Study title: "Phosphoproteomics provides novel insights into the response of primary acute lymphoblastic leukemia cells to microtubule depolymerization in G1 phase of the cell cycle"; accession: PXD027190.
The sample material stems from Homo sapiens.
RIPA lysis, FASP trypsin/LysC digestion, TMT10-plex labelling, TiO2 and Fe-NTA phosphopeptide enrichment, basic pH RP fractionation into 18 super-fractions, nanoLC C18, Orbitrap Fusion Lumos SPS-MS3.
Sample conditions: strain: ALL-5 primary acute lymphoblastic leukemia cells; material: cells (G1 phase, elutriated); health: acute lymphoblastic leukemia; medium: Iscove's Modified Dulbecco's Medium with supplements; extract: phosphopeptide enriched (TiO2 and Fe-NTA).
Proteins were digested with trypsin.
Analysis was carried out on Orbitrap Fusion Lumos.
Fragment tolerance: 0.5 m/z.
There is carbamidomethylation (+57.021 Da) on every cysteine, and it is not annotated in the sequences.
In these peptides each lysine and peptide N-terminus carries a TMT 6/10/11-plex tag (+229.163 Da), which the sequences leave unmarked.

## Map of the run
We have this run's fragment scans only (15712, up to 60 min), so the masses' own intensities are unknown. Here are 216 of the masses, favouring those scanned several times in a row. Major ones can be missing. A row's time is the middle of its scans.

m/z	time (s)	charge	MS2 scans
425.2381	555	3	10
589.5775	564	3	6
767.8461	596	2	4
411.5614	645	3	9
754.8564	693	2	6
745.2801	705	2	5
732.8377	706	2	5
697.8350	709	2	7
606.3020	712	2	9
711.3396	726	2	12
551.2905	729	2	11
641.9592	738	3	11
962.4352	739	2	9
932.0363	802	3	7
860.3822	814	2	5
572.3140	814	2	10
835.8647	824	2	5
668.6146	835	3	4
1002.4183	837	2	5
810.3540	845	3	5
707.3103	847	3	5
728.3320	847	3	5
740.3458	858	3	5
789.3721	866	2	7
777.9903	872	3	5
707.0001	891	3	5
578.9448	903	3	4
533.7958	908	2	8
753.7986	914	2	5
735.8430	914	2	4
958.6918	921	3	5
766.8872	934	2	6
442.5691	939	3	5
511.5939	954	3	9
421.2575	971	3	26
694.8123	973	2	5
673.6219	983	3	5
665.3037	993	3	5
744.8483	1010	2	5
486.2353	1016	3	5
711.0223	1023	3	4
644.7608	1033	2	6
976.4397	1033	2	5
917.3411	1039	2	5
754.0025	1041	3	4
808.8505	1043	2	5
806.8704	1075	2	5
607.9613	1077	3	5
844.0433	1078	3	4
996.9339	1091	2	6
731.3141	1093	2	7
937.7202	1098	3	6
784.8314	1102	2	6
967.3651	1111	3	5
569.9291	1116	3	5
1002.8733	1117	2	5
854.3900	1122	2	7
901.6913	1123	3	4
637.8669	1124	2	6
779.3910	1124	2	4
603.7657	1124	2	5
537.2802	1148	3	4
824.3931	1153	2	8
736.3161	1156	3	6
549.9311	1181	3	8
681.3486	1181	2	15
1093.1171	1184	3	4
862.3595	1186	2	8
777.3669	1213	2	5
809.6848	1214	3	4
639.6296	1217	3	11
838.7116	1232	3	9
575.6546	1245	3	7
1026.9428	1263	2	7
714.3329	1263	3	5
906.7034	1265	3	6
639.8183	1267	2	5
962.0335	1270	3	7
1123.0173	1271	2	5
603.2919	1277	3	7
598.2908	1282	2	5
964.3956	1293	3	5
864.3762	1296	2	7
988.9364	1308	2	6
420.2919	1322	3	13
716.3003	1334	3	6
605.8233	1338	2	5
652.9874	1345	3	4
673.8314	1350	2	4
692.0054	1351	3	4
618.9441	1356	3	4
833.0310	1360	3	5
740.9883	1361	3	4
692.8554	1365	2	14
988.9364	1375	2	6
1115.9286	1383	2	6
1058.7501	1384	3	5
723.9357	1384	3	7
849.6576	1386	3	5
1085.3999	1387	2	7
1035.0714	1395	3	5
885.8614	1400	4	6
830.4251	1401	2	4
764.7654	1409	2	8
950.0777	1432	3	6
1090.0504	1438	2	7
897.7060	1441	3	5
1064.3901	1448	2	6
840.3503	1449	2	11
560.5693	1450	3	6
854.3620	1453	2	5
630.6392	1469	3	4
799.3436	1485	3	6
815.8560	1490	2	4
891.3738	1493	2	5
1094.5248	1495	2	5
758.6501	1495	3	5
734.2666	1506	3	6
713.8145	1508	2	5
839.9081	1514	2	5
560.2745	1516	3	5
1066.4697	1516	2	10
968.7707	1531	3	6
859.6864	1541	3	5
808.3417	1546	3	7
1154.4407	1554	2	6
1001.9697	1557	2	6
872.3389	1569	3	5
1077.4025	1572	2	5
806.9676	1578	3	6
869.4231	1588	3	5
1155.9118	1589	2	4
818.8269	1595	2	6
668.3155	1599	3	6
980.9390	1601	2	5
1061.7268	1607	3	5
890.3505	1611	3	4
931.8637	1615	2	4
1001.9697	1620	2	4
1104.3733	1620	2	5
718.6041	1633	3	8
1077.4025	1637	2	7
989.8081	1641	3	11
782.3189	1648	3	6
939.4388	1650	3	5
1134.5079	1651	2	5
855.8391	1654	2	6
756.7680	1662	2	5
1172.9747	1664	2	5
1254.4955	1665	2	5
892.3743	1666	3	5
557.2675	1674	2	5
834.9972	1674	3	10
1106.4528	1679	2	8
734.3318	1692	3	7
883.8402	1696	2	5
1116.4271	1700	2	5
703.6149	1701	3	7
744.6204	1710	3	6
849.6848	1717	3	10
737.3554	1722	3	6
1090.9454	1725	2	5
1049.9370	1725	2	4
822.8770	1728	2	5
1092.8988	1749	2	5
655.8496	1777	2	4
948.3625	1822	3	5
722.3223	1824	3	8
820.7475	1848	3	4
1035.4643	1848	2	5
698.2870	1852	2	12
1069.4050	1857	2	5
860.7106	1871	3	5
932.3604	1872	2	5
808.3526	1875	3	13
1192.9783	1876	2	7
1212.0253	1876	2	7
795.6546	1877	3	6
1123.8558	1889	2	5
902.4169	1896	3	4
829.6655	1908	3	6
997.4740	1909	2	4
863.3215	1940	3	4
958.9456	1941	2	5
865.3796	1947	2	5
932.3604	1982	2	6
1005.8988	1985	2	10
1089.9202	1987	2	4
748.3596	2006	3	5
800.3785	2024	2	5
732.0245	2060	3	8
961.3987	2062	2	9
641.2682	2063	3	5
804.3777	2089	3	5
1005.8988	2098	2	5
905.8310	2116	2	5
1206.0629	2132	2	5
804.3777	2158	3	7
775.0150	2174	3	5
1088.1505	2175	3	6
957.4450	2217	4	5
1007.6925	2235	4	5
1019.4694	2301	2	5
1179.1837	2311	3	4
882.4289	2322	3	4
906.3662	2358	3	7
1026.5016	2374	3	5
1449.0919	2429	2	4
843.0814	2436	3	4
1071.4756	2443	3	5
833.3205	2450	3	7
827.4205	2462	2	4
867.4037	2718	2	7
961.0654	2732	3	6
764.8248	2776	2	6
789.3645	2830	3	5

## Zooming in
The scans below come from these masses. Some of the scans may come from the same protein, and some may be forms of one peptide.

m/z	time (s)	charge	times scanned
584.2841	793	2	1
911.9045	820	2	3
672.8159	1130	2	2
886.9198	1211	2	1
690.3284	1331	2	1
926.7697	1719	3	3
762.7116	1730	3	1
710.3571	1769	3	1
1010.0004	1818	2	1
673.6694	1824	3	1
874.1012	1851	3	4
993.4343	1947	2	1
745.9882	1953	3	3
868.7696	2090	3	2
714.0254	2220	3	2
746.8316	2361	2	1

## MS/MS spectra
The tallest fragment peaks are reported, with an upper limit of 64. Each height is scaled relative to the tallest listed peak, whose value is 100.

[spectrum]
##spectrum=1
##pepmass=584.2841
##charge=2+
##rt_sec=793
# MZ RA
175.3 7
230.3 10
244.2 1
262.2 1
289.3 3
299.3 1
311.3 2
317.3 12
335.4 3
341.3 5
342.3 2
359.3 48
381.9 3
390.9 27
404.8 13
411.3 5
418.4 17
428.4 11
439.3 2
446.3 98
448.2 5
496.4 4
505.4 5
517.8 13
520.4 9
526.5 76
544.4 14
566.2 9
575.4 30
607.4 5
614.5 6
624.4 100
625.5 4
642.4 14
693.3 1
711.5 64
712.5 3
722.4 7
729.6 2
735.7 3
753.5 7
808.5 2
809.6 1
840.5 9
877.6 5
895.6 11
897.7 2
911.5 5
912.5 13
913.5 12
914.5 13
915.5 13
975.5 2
Suggested sequence: SEPVS[Phospho]PSR (85%); or SEPVSPS[Phospho]R (10%)
Same sequence; the site is what is uncertain.
From: Myocyte-specific enhancer factor 2D (MEF2D, Q14814)
Annotation, assuming the first: 175.3 y1, 244.2 y2-18, 262.2 y2, 289.3 a1, 317.3 b1, 341.3 y3-18, 359.3 y3, 418.4 a2, 428.4 y4-98 or b2-18, 446.3 b2, 526.5 y4, 575.4 precursor-18^2, 607.4 y5-18, 614.5 a4, 624.4 y6-98, 642.4 b4, 711.5 b5-98, 712.5 b5-98 M+1, 722.4 y6, 753.5 y7-98, 808.5 b6-98, 809.6 b6-98 M+1, 895.6 b7-98, 975.5 b7-18

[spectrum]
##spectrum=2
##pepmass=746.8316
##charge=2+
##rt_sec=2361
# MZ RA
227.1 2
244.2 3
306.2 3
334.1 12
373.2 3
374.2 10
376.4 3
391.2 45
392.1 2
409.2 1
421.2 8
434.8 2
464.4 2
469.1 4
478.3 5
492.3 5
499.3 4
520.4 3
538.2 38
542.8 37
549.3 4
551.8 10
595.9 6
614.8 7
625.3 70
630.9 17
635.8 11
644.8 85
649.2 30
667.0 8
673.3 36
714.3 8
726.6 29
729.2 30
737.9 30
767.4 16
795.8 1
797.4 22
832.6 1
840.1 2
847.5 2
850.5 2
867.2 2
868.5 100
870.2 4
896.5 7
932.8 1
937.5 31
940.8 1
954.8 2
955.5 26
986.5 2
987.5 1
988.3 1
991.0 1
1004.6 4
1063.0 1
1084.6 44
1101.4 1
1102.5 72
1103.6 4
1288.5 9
Suggested sequence: SS[Phospho]LEAASFWGE (65%); or S[Phospho]SLEAASFWGE (35%)
Same sequence; the site is what is uncertain.
From: Serine/threonine-protein kinase RIO2 (RIOK2, Q9BVS4)
Annotation, assuming the first: 373.2 y3-18, 374.2 y3-17, 391.2 y3, 392.1 y3 M+1, 499.3 b3-98, 520.4 y4-18, 538.2 y4, 625.3 y5, 726.6 b4, 737.9 precursor-18^2, 767.4 y7, 797.4 b5, 868.5 b6, 896.5 y8, 937.5 b7-18, 955.5 b7, 1004.6 b8-98, 1084.6 b8-18, 1102.5 b8, 1103.6 b8 M+1, 1288.5 b9

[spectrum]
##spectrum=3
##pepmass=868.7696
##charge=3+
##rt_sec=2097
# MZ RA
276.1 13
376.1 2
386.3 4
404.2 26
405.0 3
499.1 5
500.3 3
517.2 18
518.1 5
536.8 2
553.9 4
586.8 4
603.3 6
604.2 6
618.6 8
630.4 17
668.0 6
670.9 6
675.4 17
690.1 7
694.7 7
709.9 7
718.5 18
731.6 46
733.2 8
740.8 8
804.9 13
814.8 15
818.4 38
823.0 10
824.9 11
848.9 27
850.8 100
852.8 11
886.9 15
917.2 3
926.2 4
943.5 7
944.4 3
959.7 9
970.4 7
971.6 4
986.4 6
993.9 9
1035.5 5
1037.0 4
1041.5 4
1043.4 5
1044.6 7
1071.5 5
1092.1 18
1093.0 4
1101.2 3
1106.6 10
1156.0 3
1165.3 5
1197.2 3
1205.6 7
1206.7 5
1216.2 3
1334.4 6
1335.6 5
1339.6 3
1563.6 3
Suggested sequence: STVLTPMFVETQAS[Phospho]QGTLQTR (99%)
From: DNA-dependent protein kinase catalytic subunit (PRKDC, P78527)
Annotation: 276.1 y2, 386.3 y3-18, 404.2 y3, 517.2 y4 or b3, 586.8 y11-98^2, 630.4 b4, 668.0 b10^2, 675.4 y6, 718.5 b11^2, 731.6 b5, 740.8 y13-18^2, 814.8 y14-18^2 or y14-17^2, 818.4 b13^2, 852.8 b14-98^2, 943.5 y9-98, 944.4 y9-98 M+1, 959.7 b7, 970.4 y8, 993.9 b16^2, 1041.5 y9, 1071.5 y10-98, 1092.1 b18-18^2, 1101.2 b18^2, 1106.6 b8, 1156.0 b19-18^2, 1165.3 b19^2, 1205.6 b9

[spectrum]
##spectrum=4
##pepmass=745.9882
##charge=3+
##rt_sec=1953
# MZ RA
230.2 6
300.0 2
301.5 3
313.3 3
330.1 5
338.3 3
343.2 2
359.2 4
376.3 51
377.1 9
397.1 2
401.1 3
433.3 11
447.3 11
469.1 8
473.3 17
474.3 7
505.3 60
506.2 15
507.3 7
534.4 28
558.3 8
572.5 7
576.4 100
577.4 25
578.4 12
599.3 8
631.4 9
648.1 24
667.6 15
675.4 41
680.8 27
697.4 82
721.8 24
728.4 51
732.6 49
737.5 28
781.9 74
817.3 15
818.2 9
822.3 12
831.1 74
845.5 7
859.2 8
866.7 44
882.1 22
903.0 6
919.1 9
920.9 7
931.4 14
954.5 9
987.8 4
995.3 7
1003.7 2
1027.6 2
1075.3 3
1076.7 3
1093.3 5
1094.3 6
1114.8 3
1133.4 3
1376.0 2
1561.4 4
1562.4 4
Suggested sequence: EGS[Phospho]EFSFS[Phospho]DGEVAEK (90%)
From: Serine/threonine-protein kinase RIO2 (RIOK2, Q9BVS4)
Annotation: 338.3 y4^2, 359.2 b1, 376.3 y1, 377.1 y1 M+1, 505.3 y2, 506.2 y2 M+1, 558.3 y3-18, 572.5 y8^2, 576.4 y3, 577.4 y3 M+1, 667.6 b10-98^2, 675.4 y4, 732.6 b11-98^2, 817.3 b13-98^2, 822.3 b12-18^2 or b12-17^2, 831.1 b12^2, 859.2 b5, 866.7 b13^2, 882.1 b14-98^2, 1093.3 b7, 1561.4 b11

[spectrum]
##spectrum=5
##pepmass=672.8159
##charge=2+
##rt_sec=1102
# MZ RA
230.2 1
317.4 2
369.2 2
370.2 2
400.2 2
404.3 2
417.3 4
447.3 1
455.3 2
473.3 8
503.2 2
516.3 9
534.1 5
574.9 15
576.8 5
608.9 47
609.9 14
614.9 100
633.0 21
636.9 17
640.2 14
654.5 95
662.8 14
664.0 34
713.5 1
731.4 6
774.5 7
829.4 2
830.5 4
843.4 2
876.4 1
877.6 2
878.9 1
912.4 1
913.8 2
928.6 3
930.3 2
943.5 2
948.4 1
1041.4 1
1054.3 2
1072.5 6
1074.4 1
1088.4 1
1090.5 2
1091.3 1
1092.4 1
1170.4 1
Suggested sequence: SSS[Phospho]EEVLER (95%)
From: Sodium/hydrogen exchanger 7 (SLC9A7, Q96T83)
Annotation: 400.2 y3-17, 417.3 y3, 473.3 b3-98, 516.3 y4, 664.0 precursor-18^2, 731.4 b5-98, 774.5 y6, 829.4 b5, 830.5 b6-98, 843.4 y7-98, 928.6 b6, 943.5 b7-98, 1072.5 b8-98

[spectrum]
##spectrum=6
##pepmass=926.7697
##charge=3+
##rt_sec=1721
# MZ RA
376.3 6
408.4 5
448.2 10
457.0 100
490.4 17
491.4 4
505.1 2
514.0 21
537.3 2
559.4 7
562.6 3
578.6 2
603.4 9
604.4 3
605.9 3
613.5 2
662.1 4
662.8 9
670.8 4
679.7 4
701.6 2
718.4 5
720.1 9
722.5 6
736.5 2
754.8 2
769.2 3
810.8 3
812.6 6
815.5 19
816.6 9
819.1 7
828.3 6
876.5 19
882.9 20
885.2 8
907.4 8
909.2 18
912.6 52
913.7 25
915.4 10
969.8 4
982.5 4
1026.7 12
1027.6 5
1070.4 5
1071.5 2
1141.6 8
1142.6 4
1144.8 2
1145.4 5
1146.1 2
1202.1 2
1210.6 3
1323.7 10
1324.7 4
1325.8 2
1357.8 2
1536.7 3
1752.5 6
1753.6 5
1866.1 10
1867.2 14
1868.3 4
Suggested sequence: SLEYCSTAS[Phospho]IDSENPPDLNK (90%)
From: DNA-dependent protein kinase catalytic subunit (PRKDC, P78527)
Annotation: 376.3 y1, 408.4 y5^2, 457.0 y6^2, 490.4 y2, 491.4 y2 M+1, 514.0 y7^2, 559.4 b3, 603.4 y3, 604.4 y3 M+1, 662.8 b10-98^2, 679.7 y10^2, 701.6 y4-17, 718.4 y4, 720.1 b11-98^2, 722.5 b4, 812.6 b12^2, 815.5 y5, 816.6 y5 M+1, 885.2 b14-98^2, 912.6 y6, 913.7 y6 M+1, 1026.7 y7, 1027.6 y7 M+1, 1070.4 b7, 1071.5 b7 M+1, 1141.6 b8, 1142.6 b8 M+1, 1210.6 b9-98, 1323.7 b10-98, 1324.7 b10-98 M+1, 1357.8 y10, 1536.7 b11

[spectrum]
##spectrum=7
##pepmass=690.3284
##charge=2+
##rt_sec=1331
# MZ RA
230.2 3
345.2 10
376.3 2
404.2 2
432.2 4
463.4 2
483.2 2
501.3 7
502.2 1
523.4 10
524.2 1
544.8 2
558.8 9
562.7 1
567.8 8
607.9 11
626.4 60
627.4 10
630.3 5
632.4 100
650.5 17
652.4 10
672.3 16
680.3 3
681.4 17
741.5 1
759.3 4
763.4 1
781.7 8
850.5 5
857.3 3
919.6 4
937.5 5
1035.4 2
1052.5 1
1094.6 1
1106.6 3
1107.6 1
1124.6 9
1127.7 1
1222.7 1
Suggested sequence: DSS[Phospho]EEFK (98%)
From: StAR-related lipid transfer protein 9 (STARD9, Q9P2P6)
Annotation: 345.2 b1, 376.3 y1, 404.2 a2, 432.2 b2, 501.3 b3-98, 502.2 b3-98 M+1, 523.4 y2, 524.2 y2 M+1, 630.3 b4-98, 652.4 y3, 681.4 precursor-18^2, 759.3 b5-98, 763.4 y4-18, 850.5 y5-98, 857.3 b5, 937.5 y6-98

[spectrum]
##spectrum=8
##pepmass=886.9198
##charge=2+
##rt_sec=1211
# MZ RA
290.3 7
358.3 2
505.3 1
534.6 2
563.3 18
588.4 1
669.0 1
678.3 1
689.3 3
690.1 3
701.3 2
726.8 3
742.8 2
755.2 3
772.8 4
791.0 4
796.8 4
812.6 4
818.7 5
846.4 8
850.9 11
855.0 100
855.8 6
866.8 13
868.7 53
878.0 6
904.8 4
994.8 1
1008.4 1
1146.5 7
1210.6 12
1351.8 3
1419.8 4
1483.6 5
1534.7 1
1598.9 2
Suggested sequence: QM[Oxidation]FLTQTDTGDDR (99%)
From: DNA-dependent protein kinase catalytic subunit (PRKDC, P78527)
Annotation: 290.3 y2, 358.3 b1, 505.3 b2, 563.3 y5, 866.8 b5, 878.0 precursor-18^2, 1210.6 b8, 1351.8 b10-17, 1483.6 b11

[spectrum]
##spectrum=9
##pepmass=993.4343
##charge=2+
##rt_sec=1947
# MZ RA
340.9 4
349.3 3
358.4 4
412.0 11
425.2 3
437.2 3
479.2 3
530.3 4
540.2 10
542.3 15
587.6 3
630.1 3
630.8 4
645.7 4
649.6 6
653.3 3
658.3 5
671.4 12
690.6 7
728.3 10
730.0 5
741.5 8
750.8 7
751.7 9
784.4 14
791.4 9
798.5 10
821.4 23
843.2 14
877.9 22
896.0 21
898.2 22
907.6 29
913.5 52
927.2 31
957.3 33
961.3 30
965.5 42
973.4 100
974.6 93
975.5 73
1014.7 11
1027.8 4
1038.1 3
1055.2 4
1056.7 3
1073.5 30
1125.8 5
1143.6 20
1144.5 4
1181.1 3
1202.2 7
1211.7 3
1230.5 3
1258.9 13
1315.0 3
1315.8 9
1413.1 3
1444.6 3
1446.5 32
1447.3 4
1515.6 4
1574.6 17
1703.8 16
Suggested sequence: QLAELETEDGMQES[Phospho]P (99%)
From: Myotubularin-related protein 9 (MTMR9, Q96QG7)
Annotation: 358.4 b1, 412.0 y3, 540.2 y4, 542.3 b3, 630.1 y6-98, 671.4 b4, 728.3 y6, 784.4 b5, 843.2 y7, 913.5 b6, 1014.7 b7, 1073.5 y9, 1143.6 b8, 1144.5 b8 M+1, 1315.8 b10, 1444.6 y12, 1446.5 b11, 1447.3 b11 M+1, 1515.6 y13, 1574.6 b12, 1703.8 b13

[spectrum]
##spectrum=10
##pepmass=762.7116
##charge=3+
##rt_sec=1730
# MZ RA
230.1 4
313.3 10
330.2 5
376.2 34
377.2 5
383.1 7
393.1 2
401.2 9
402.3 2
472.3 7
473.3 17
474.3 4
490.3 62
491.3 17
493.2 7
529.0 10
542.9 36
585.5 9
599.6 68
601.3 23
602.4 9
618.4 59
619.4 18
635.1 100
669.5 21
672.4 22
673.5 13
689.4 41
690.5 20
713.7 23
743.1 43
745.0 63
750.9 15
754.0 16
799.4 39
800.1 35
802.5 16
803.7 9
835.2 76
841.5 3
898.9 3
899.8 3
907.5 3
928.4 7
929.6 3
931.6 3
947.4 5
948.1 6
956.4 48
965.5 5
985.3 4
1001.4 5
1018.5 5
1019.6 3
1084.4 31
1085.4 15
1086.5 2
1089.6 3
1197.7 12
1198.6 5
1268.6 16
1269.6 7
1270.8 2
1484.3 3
Suggested sequence: CS[Phospho]QDQGVLASELAQNK (99%)
From: Coiled-coil domain-containing protein 86 (CCDC86, Q9H6F5)
Annotation: 230.1 b2-98^2, 376.2 y1, 377.2 y1 M+1, 472.3 y2-18, 473.3 y2-17, 474.3 y2-17 M+1, 490.3 y2, 491.3 y2 M+1, 542.9 b7^2, 599.6 b8^2, 601.3 y3-17, 602.4 y3-17 M+1, 618.4 y3, 619.4 y3 M+1, 635.1 b9^2, 669.5 b10-18^2, 672.4 y4-17, 689.4 y4, 690.5 y4 M+1, 743.1 b11^2, 799.4 b12^2, 802.5 y5, 803.7 y5 M+1, 835.2 b13^2, 898.9 b14^2, 928.4 b5, 929.6 b5 M+1, 931.6 y6, 956.4 b15^2, 985.3 b6, 1018.5 y7, 1019.6 y7 M+1, 1084.4 b7, 1085.4 b7 M+1, 1089.6 y8, 1197.7 b8, 1198.6 b8 M+1, 1268.6 b9, 1269.6 b9 M+1

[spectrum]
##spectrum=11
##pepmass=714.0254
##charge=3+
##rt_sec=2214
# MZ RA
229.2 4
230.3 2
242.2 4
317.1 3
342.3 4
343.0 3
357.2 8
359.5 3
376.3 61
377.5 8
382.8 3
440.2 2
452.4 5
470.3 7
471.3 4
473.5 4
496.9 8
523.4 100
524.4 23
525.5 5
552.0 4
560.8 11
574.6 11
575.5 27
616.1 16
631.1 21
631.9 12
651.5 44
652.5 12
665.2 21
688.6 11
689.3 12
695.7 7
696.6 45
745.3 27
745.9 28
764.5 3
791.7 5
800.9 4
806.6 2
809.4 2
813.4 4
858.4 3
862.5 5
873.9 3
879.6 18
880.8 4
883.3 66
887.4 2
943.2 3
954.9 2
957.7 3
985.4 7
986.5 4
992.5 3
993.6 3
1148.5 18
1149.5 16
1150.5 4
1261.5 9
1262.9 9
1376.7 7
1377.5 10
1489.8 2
Suggested sequence: LSS[Phospho]TDDGYIDLQFK (50%); or LS[Phospho]STDDGYIDLQFK (35%); or LSST[Phospho]DDGYIDLQFK (10%)
Same sequence; the site is what is uncertain.
From: Transmembrane protein 230 (TMEM230, Q96A57)
Annotation, assuming the first: 376.3 y1, 377.5 y1 M+1, 382.8 y4^2, 496.9 y6^2, 523.4 y2, 524.4 y2 M+1, 574.6 b8^2, 631.1 b9^2, 651.5 y3, 652.5 y3 M+1, 688.6 b10^2, 696.6 b11-98^2, 745.3 b11^2, 764.5 y4, 809.4 b12^2, 813.4 b5, 862.5 y5-17, 873.9 b13-18^2, 879.6 y5, 883.3 b13^2, 985.4 b7, 986.5 b7 M+1, 1148.5 b8, 1149.5 b8 M+1, 1261.5 b9, 1376.7 b10, 1489.8 b11

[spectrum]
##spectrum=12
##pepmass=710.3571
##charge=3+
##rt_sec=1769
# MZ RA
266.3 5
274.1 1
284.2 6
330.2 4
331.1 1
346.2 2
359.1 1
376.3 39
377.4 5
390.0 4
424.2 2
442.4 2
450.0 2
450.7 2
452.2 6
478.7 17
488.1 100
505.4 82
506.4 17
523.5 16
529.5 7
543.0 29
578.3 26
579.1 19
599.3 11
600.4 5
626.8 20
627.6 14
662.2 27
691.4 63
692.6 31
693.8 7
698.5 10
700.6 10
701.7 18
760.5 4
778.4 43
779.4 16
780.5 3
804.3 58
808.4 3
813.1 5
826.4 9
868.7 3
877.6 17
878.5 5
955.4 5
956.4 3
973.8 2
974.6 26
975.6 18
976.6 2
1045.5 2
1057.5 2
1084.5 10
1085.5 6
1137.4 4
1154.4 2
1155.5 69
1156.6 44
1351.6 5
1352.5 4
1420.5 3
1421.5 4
Suggested sequence: SS[Phospho]LTQEEAPVSWEK (65%); or S[Phospho]SLTQEEAPVSWEK (25%); or SSLT[Phospho]QEEAPVSWEK (5%)
Same sequence; the site is what is uncertain.
From: Putative Polycomb group protein ASXL2 (ASXL2, Q76L83)
Annotation, assuming the first: 376.3 y1, 377.4 y1 M+1, 488.1 y6^2, 505.4 y2, 506.4 y2 M+1, 523.5 y7^2, 529.5 b8-98^2, 543.0 b7^2, 626.8 b9^2, 627.6 b10-98^2, 691.4 y3, 698.5 b4, 760.5 y4-18, 778.4 y4, 779.4 y4 M+1, 808.4 b5-18, 813.1 b12^2, 826.4 b5, 877.6 y5 or b13^2, 955.4 b6, 956.4 b6 M+1, 974.6 y6, 975.6 y6 M+1, 1057.5 b8-98, 1084.5 b7, 1085.5 b7 M+1, 1137.4 b8-18, 1155.5 b8, 1156.6 b8 M+1, 1351.6 b10, 1352.5 b10 M+1

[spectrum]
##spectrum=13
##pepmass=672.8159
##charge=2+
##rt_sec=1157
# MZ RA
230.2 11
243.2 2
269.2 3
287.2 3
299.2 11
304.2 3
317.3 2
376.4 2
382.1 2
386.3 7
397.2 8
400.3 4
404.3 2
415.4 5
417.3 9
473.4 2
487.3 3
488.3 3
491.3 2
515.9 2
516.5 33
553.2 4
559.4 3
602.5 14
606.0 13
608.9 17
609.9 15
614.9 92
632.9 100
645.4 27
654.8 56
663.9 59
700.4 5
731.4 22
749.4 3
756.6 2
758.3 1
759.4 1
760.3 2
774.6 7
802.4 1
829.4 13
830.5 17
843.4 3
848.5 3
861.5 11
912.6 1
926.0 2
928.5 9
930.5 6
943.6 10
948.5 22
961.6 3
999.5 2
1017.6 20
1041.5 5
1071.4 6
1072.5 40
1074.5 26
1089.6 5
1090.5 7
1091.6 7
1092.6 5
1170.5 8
Same precursor as scan 5. A modification may sit on another residue here, which would move the fragments between the two sites. Shared peaks include that scan's b5, b6, y3, y4 and y6.
Suggested sequence: S[Phospho]SSEEVLER (75%); or SS[Phospho]SEEVLER (15%); or SSS[Phospho]EEVLER (10%)
Same sequence; the site is what is uncertain.
From: Sodium/hydrogen exchanger 7 (SLC9A7, Q96T83)
Annotation, assuming the first: 287.2 y2-17, 304.2 y2, 386.3 b2-98, 397.2 b1, 400.3 y3-17, 417.3 y3, 473.4 b3-98, 516.5 y4, 553.2 b3-18, 602.5 b4-98, 645.4 y5, 663.9 precursor-18^2, 700.4 b4, 731.4 b5-98, 774.6 y6, 829.4 b5, 830.5 b6-98, 843.4 y7-18, 861.5 y7, 928.5 b6, 930.5 y8-18, 943.6 b7-98, 948.5 y8, 1041.5 b7, 1072.5 b8-98, 1170.5 b8

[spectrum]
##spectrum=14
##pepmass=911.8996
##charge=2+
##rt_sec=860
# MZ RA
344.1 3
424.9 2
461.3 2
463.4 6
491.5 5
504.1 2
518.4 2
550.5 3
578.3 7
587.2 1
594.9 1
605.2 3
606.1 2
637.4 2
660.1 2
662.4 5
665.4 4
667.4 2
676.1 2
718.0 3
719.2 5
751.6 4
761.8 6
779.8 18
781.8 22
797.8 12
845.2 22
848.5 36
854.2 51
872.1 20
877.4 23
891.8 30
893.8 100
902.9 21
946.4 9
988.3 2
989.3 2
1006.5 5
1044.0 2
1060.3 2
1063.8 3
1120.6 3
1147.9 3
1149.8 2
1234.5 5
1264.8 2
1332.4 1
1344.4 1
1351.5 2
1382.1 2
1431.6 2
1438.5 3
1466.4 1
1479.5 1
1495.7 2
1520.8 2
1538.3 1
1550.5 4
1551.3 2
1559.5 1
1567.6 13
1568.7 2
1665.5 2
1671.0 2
Suggested sequence: GGFSSNS[Phospho]ASGGSGSQAR (85%); or GGFSSNSAS[Phospho]GGSGSQAR (15%)
Same sequence; the site is what is uncertain.
From: Keratin, type II cytoskeletal 79 (KRT79, Q5XKE5) (or a close relative), a common contaminant
Annotation, assuming the first: 344.1 b2, 461.3 y4, 463.4 a3, 491.5 b3, 518.4 y5, 550.5 a4, 578.3 b4, 605.2 y6, 637.4 a5, 662.4 y7, 665.4 b5, 848.5 b7-98, 877.4 y10, 902.9 precursor-18^2, 946.4 b7 or y11-98, 1006.5 b9-98, 1120.6 b11-98, 1234.5 y14-98, 1431.6 b14-18

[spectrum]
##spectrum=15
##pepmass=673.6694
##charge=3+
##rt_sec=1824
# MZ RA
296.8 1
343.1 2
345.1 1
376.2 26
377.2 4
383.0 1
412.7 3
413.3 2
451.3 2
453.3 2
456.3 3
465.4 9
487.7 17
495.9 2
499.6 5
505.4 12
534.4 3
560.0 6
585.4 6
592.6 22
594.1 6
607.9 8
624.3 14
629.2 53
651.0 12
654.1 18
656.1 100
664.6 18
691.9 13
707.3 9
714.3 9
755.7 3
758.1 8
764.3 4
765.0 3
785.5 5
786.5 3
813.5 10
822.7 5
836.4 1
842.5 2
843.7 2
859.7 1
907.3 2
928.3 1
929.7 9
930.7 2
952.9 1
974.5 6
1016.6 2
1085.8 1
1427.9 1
Suggested sequence: ILELSGSSS[Phospho]EDSEK (90%); or ILELSGSS[Phospho]SEDSEK (10%)
Same sequence; the site is what is uncertain.
From: DNA-dependent protein kinase catalytic subunit (PRKDC, P78527)
Annotation, assuming the first: 376.2 y1, 377.2 y1 M+1, 456.3 b2, 465.4 b7^2, 505.4 y2, 585.4 b3, 592.6 b9^2 or y3, 607.9 b10-98^2, 707.3 y4, 714.3 b11^2, 758.1 b12^2, 785.5 b5, 786.5 b5 M+1, 813.5 b13-18^2, 822.7 b13^2, 842.5 b6, 929.7 b7, 930.7 b7 M+1, 1016.6 b8

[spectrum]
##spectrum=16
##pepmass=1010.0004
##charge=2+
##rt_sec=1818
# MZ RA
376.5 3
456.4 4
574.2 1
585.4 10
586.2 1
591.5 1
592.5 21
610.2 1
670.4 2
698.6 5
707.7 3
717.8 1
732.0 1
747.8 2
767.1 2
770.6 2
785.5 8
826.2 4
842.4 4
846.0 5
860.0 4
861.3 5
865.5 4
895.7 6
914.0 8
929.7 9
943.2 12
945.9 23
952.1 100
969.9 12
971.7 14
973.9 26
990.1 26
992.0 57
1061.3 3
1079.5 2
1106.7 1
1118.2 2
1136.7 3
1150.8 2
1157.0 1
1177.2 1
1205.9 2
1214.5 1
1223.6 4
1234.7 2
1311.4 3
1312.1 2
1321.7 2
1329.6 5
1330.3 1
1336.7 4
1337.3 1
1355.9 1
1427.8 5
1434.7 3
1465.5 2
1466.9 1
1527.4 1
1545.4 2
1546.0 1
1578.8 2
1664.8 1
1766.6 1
Suggested sequence: ILELSGSSS[Phospho]EDSEK (45%); or ILELSGSS[Phospho]SEDSEK (45%)
Same sequence; the site is what is uncertain.
From: DNA-dependent protein kinase catalytic subunit (PRKDC, P78527)
Annotation, assuming the first: 376.5 y1, 456.4 b2, 585.4 b3, 592.5 y3, 670.4 a4, 698.6 b4, 785.5 b5, 842.4 b6, 929.7 b7, 1079.5 y8-98, 1136.7 y9-98, 1223.6 y10-98, 1329.6 b11-98, 1336.7 y11-98, 1427.8 b11, 1434.7 y11, 1465.5 y12-98, 1578.8 y13-98

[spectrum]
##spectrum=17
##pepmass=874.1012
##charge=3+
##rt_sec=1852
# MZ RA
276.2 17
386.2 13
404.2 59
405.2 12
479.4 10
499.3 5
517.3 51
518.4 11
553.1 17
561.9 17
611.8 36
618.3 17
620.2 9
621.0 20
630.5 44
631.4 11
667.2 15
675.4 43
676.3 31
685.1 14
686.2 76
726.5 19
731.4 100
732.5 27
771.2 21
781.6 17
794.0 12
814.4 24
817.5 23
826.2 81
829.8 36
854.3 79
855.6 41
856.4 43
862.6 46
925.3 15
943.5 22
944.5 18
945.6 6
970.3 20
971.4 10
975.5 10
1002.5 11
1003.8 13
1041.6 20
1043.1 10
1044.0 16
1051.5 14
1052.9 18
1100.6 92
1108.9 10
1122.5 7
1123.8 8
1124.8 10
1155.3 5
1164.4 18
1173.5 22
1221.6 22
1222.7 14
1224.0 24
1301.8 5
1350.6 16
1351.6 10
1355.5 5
Against scan 3, this peptide measures about 15.99 Da heavier. The peaks in common include scan 3's b4, b5, y2, y3, y6, y8 and y9. Moved by the same mass, divided by the ion's charge: scan 3's b7 to 975.5, b8 to 1122.5, b9 to 1221.6, b11^2 to 726.5, b13^2 to 826.2.
Suggested sequence: STVLTPM[Oxidation]FVETQAS[Phospho]QGTLQTR (99%)
From: DNA-dependent protein kinase catalytic subunit (PRKDC, P78527)
Annotation: 276.2 y2, 386.2 y3-18, 404.2 y3, 405.2 y3 M+1, 517.3 y4 or b3, 561.9 b8^2, 618.3 y5, 630.5 b4, 631.4 b4 M+1, 675.4 y6, 726.5 b11^2, 731.4 b5, 732.5 b5 M+1, 781.6 b12-18^2, 814.4 y14-18^2, 826.2 b13^2, 943.5 y9-98, 970.3 y8, 971.4 y8 M+1, 975.5 b7, 1003.8 b17-98^2 or y18-98^2, 1041.6 y9, 1108.9 b18^2, 1122.5 b8, 1221.6 b9, 1222.7 b9 M+1, 1224.0 b20^2, 1301.8 y12-98, 1350.6 b10, 1351.6 b10 M+1

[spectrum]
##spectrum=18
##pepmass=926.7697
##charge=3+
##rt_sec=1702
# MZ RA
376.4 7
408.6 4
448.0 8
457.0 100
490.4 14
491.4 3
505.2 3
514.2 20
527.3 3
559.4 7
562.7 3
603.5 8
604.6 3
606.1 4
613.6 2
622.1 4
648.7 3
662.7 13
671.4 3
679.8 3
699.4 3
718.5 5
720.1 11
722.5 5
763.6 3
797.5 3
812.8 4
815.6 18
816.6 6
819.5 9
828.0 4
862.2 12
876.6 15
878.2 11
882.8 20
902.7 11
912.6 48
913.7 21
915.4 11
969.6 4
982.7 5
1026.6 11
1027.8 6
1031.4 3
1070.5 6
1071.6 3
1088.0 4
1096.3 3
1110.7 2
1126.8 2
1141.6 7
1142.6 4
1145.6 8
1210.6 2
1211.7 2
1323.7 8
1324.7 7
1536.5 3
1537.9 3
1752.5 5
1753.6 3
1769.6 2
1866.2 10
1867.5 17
Same precursor as scan 6 and at about the same time. The peaks in common include scan 6's y2, y3, y4, y5, y6, y6^2, y7 and y7^2.
Suggested sequence: SLEYCSTAS[Phospho]IDSENPPDLNK (75%); or SLEYCSTASIDS[Phospho]ENPPDLNK (20%)
Same sequence; the site is what is uncertain.
From: DNA-dependent protein kinase catalytic subunit (PRKDC, P78527)
Annotation, assuming the first: 376.4 y1, 457.0 y6^2, 490.4 y2, 491.4 y2 M+1, 514.2 y7^2, 559.4 b3, 603.5 y3, 604.6 y3 M+1, 622.1 y9^2, 662.7 b10-98^2, 718.5 y4, 720.1 b11-98^2, 722.5 b4, 763.6 b12-98^2, 797.5 y5-18, 815.6 y5, 816.6 y5 M+1, 819.5 y12^2, 828.0 b13-98^2, 912.6 y6, 913.7 y6 M+1, 969.6 b6, 982.7 b15^2, 1026.6 y7, 1027.8 y7 M+1, 1070.5 b7, 1071.6 b7 M+1, 1096.3 b18-98^2, 1110.7 y17^2, 1141.6 b8, 1142.6 b8 M+1, 1210.6 b9-98, 1323.7 b10-98, 1324.7 b10-98 M+1

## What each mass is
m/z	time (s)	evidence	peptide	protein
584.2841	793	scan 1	SEPVS[Phospho]PSR (site uncertain)	MEF2D
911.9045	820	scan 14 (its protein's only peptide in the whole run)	GGFSSNS[Phospho]ASGGSGSQAR (site uncertain)	KRT79 (or a close relative), a contaminant (rests on one peptide)
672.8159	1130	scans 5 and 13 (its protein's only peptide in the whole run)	SSS[Phospho]EEVLER	SLC9A7 (rests on one peptide)
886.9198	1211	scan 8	QM[Oxidation]FLTQTDTGDDR	PRKDC
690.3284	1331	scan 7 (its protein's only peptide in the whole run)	DSS[Phospho]EEFK	STARD9 (rests on one peptide)
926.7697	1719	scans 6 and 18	SLEYCSTAS[Phospho]IDSENPPDLNK	PRKDC
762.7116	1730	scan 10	CS[Phospho]QDQGVLASELAQNK	CCDC86
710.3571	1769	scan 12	SS[Phospho]LTQEEAPVSWEK (site uncertain)	ASXL2
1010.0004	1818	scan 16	ILELSGSSS[Phospho]EDSEK (site uncertain)	PRKDC
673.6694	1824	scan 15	ILELSGSSS[Phospho]EDSEK (site uncertain)	PRKDC
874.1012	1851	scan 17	STVLTPM[Oxidation]FVETQAS[Phospho]QGTLQTR	PRKDC
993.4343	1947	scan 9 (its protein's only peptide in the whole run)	QLAELETEDGMQES[Phospho]P	MTMR9 (rests on one peptide)
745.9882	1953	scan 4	EGS[Phospho]EFSFS[Phospho]DGEVAEK	RIOK2
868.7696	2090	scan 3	STVLTPMFVETQAS[Phospho]QGTLQTR	PRKDC
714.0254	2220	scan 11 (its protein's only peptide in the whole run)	LSS[Phospho]TDDGYIDLQFK (site uncertain)	TMEM230 (rests on one peptide)
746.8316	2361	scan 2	SS[Phospho]LEAASFWGE (site uncertain)	RIOK2

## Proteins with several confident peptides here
- Scans 2 and 4: 2 peptides of Serine/threonine-protein kinase RIO2 (RIOK2, Q9BVS4). These scans cover residues 330-344 and 542-552 of its 552 residues.
- Scans 3, 6, 8, 15, 16, 17 and 18: 4 peptides of DNA-dependent protein kinase catalytic subunit (PRKDC, P78527). These scans cover residues 394-406, 2599-2619, 3010-3029 and 3359-3372 of its 4128 residues.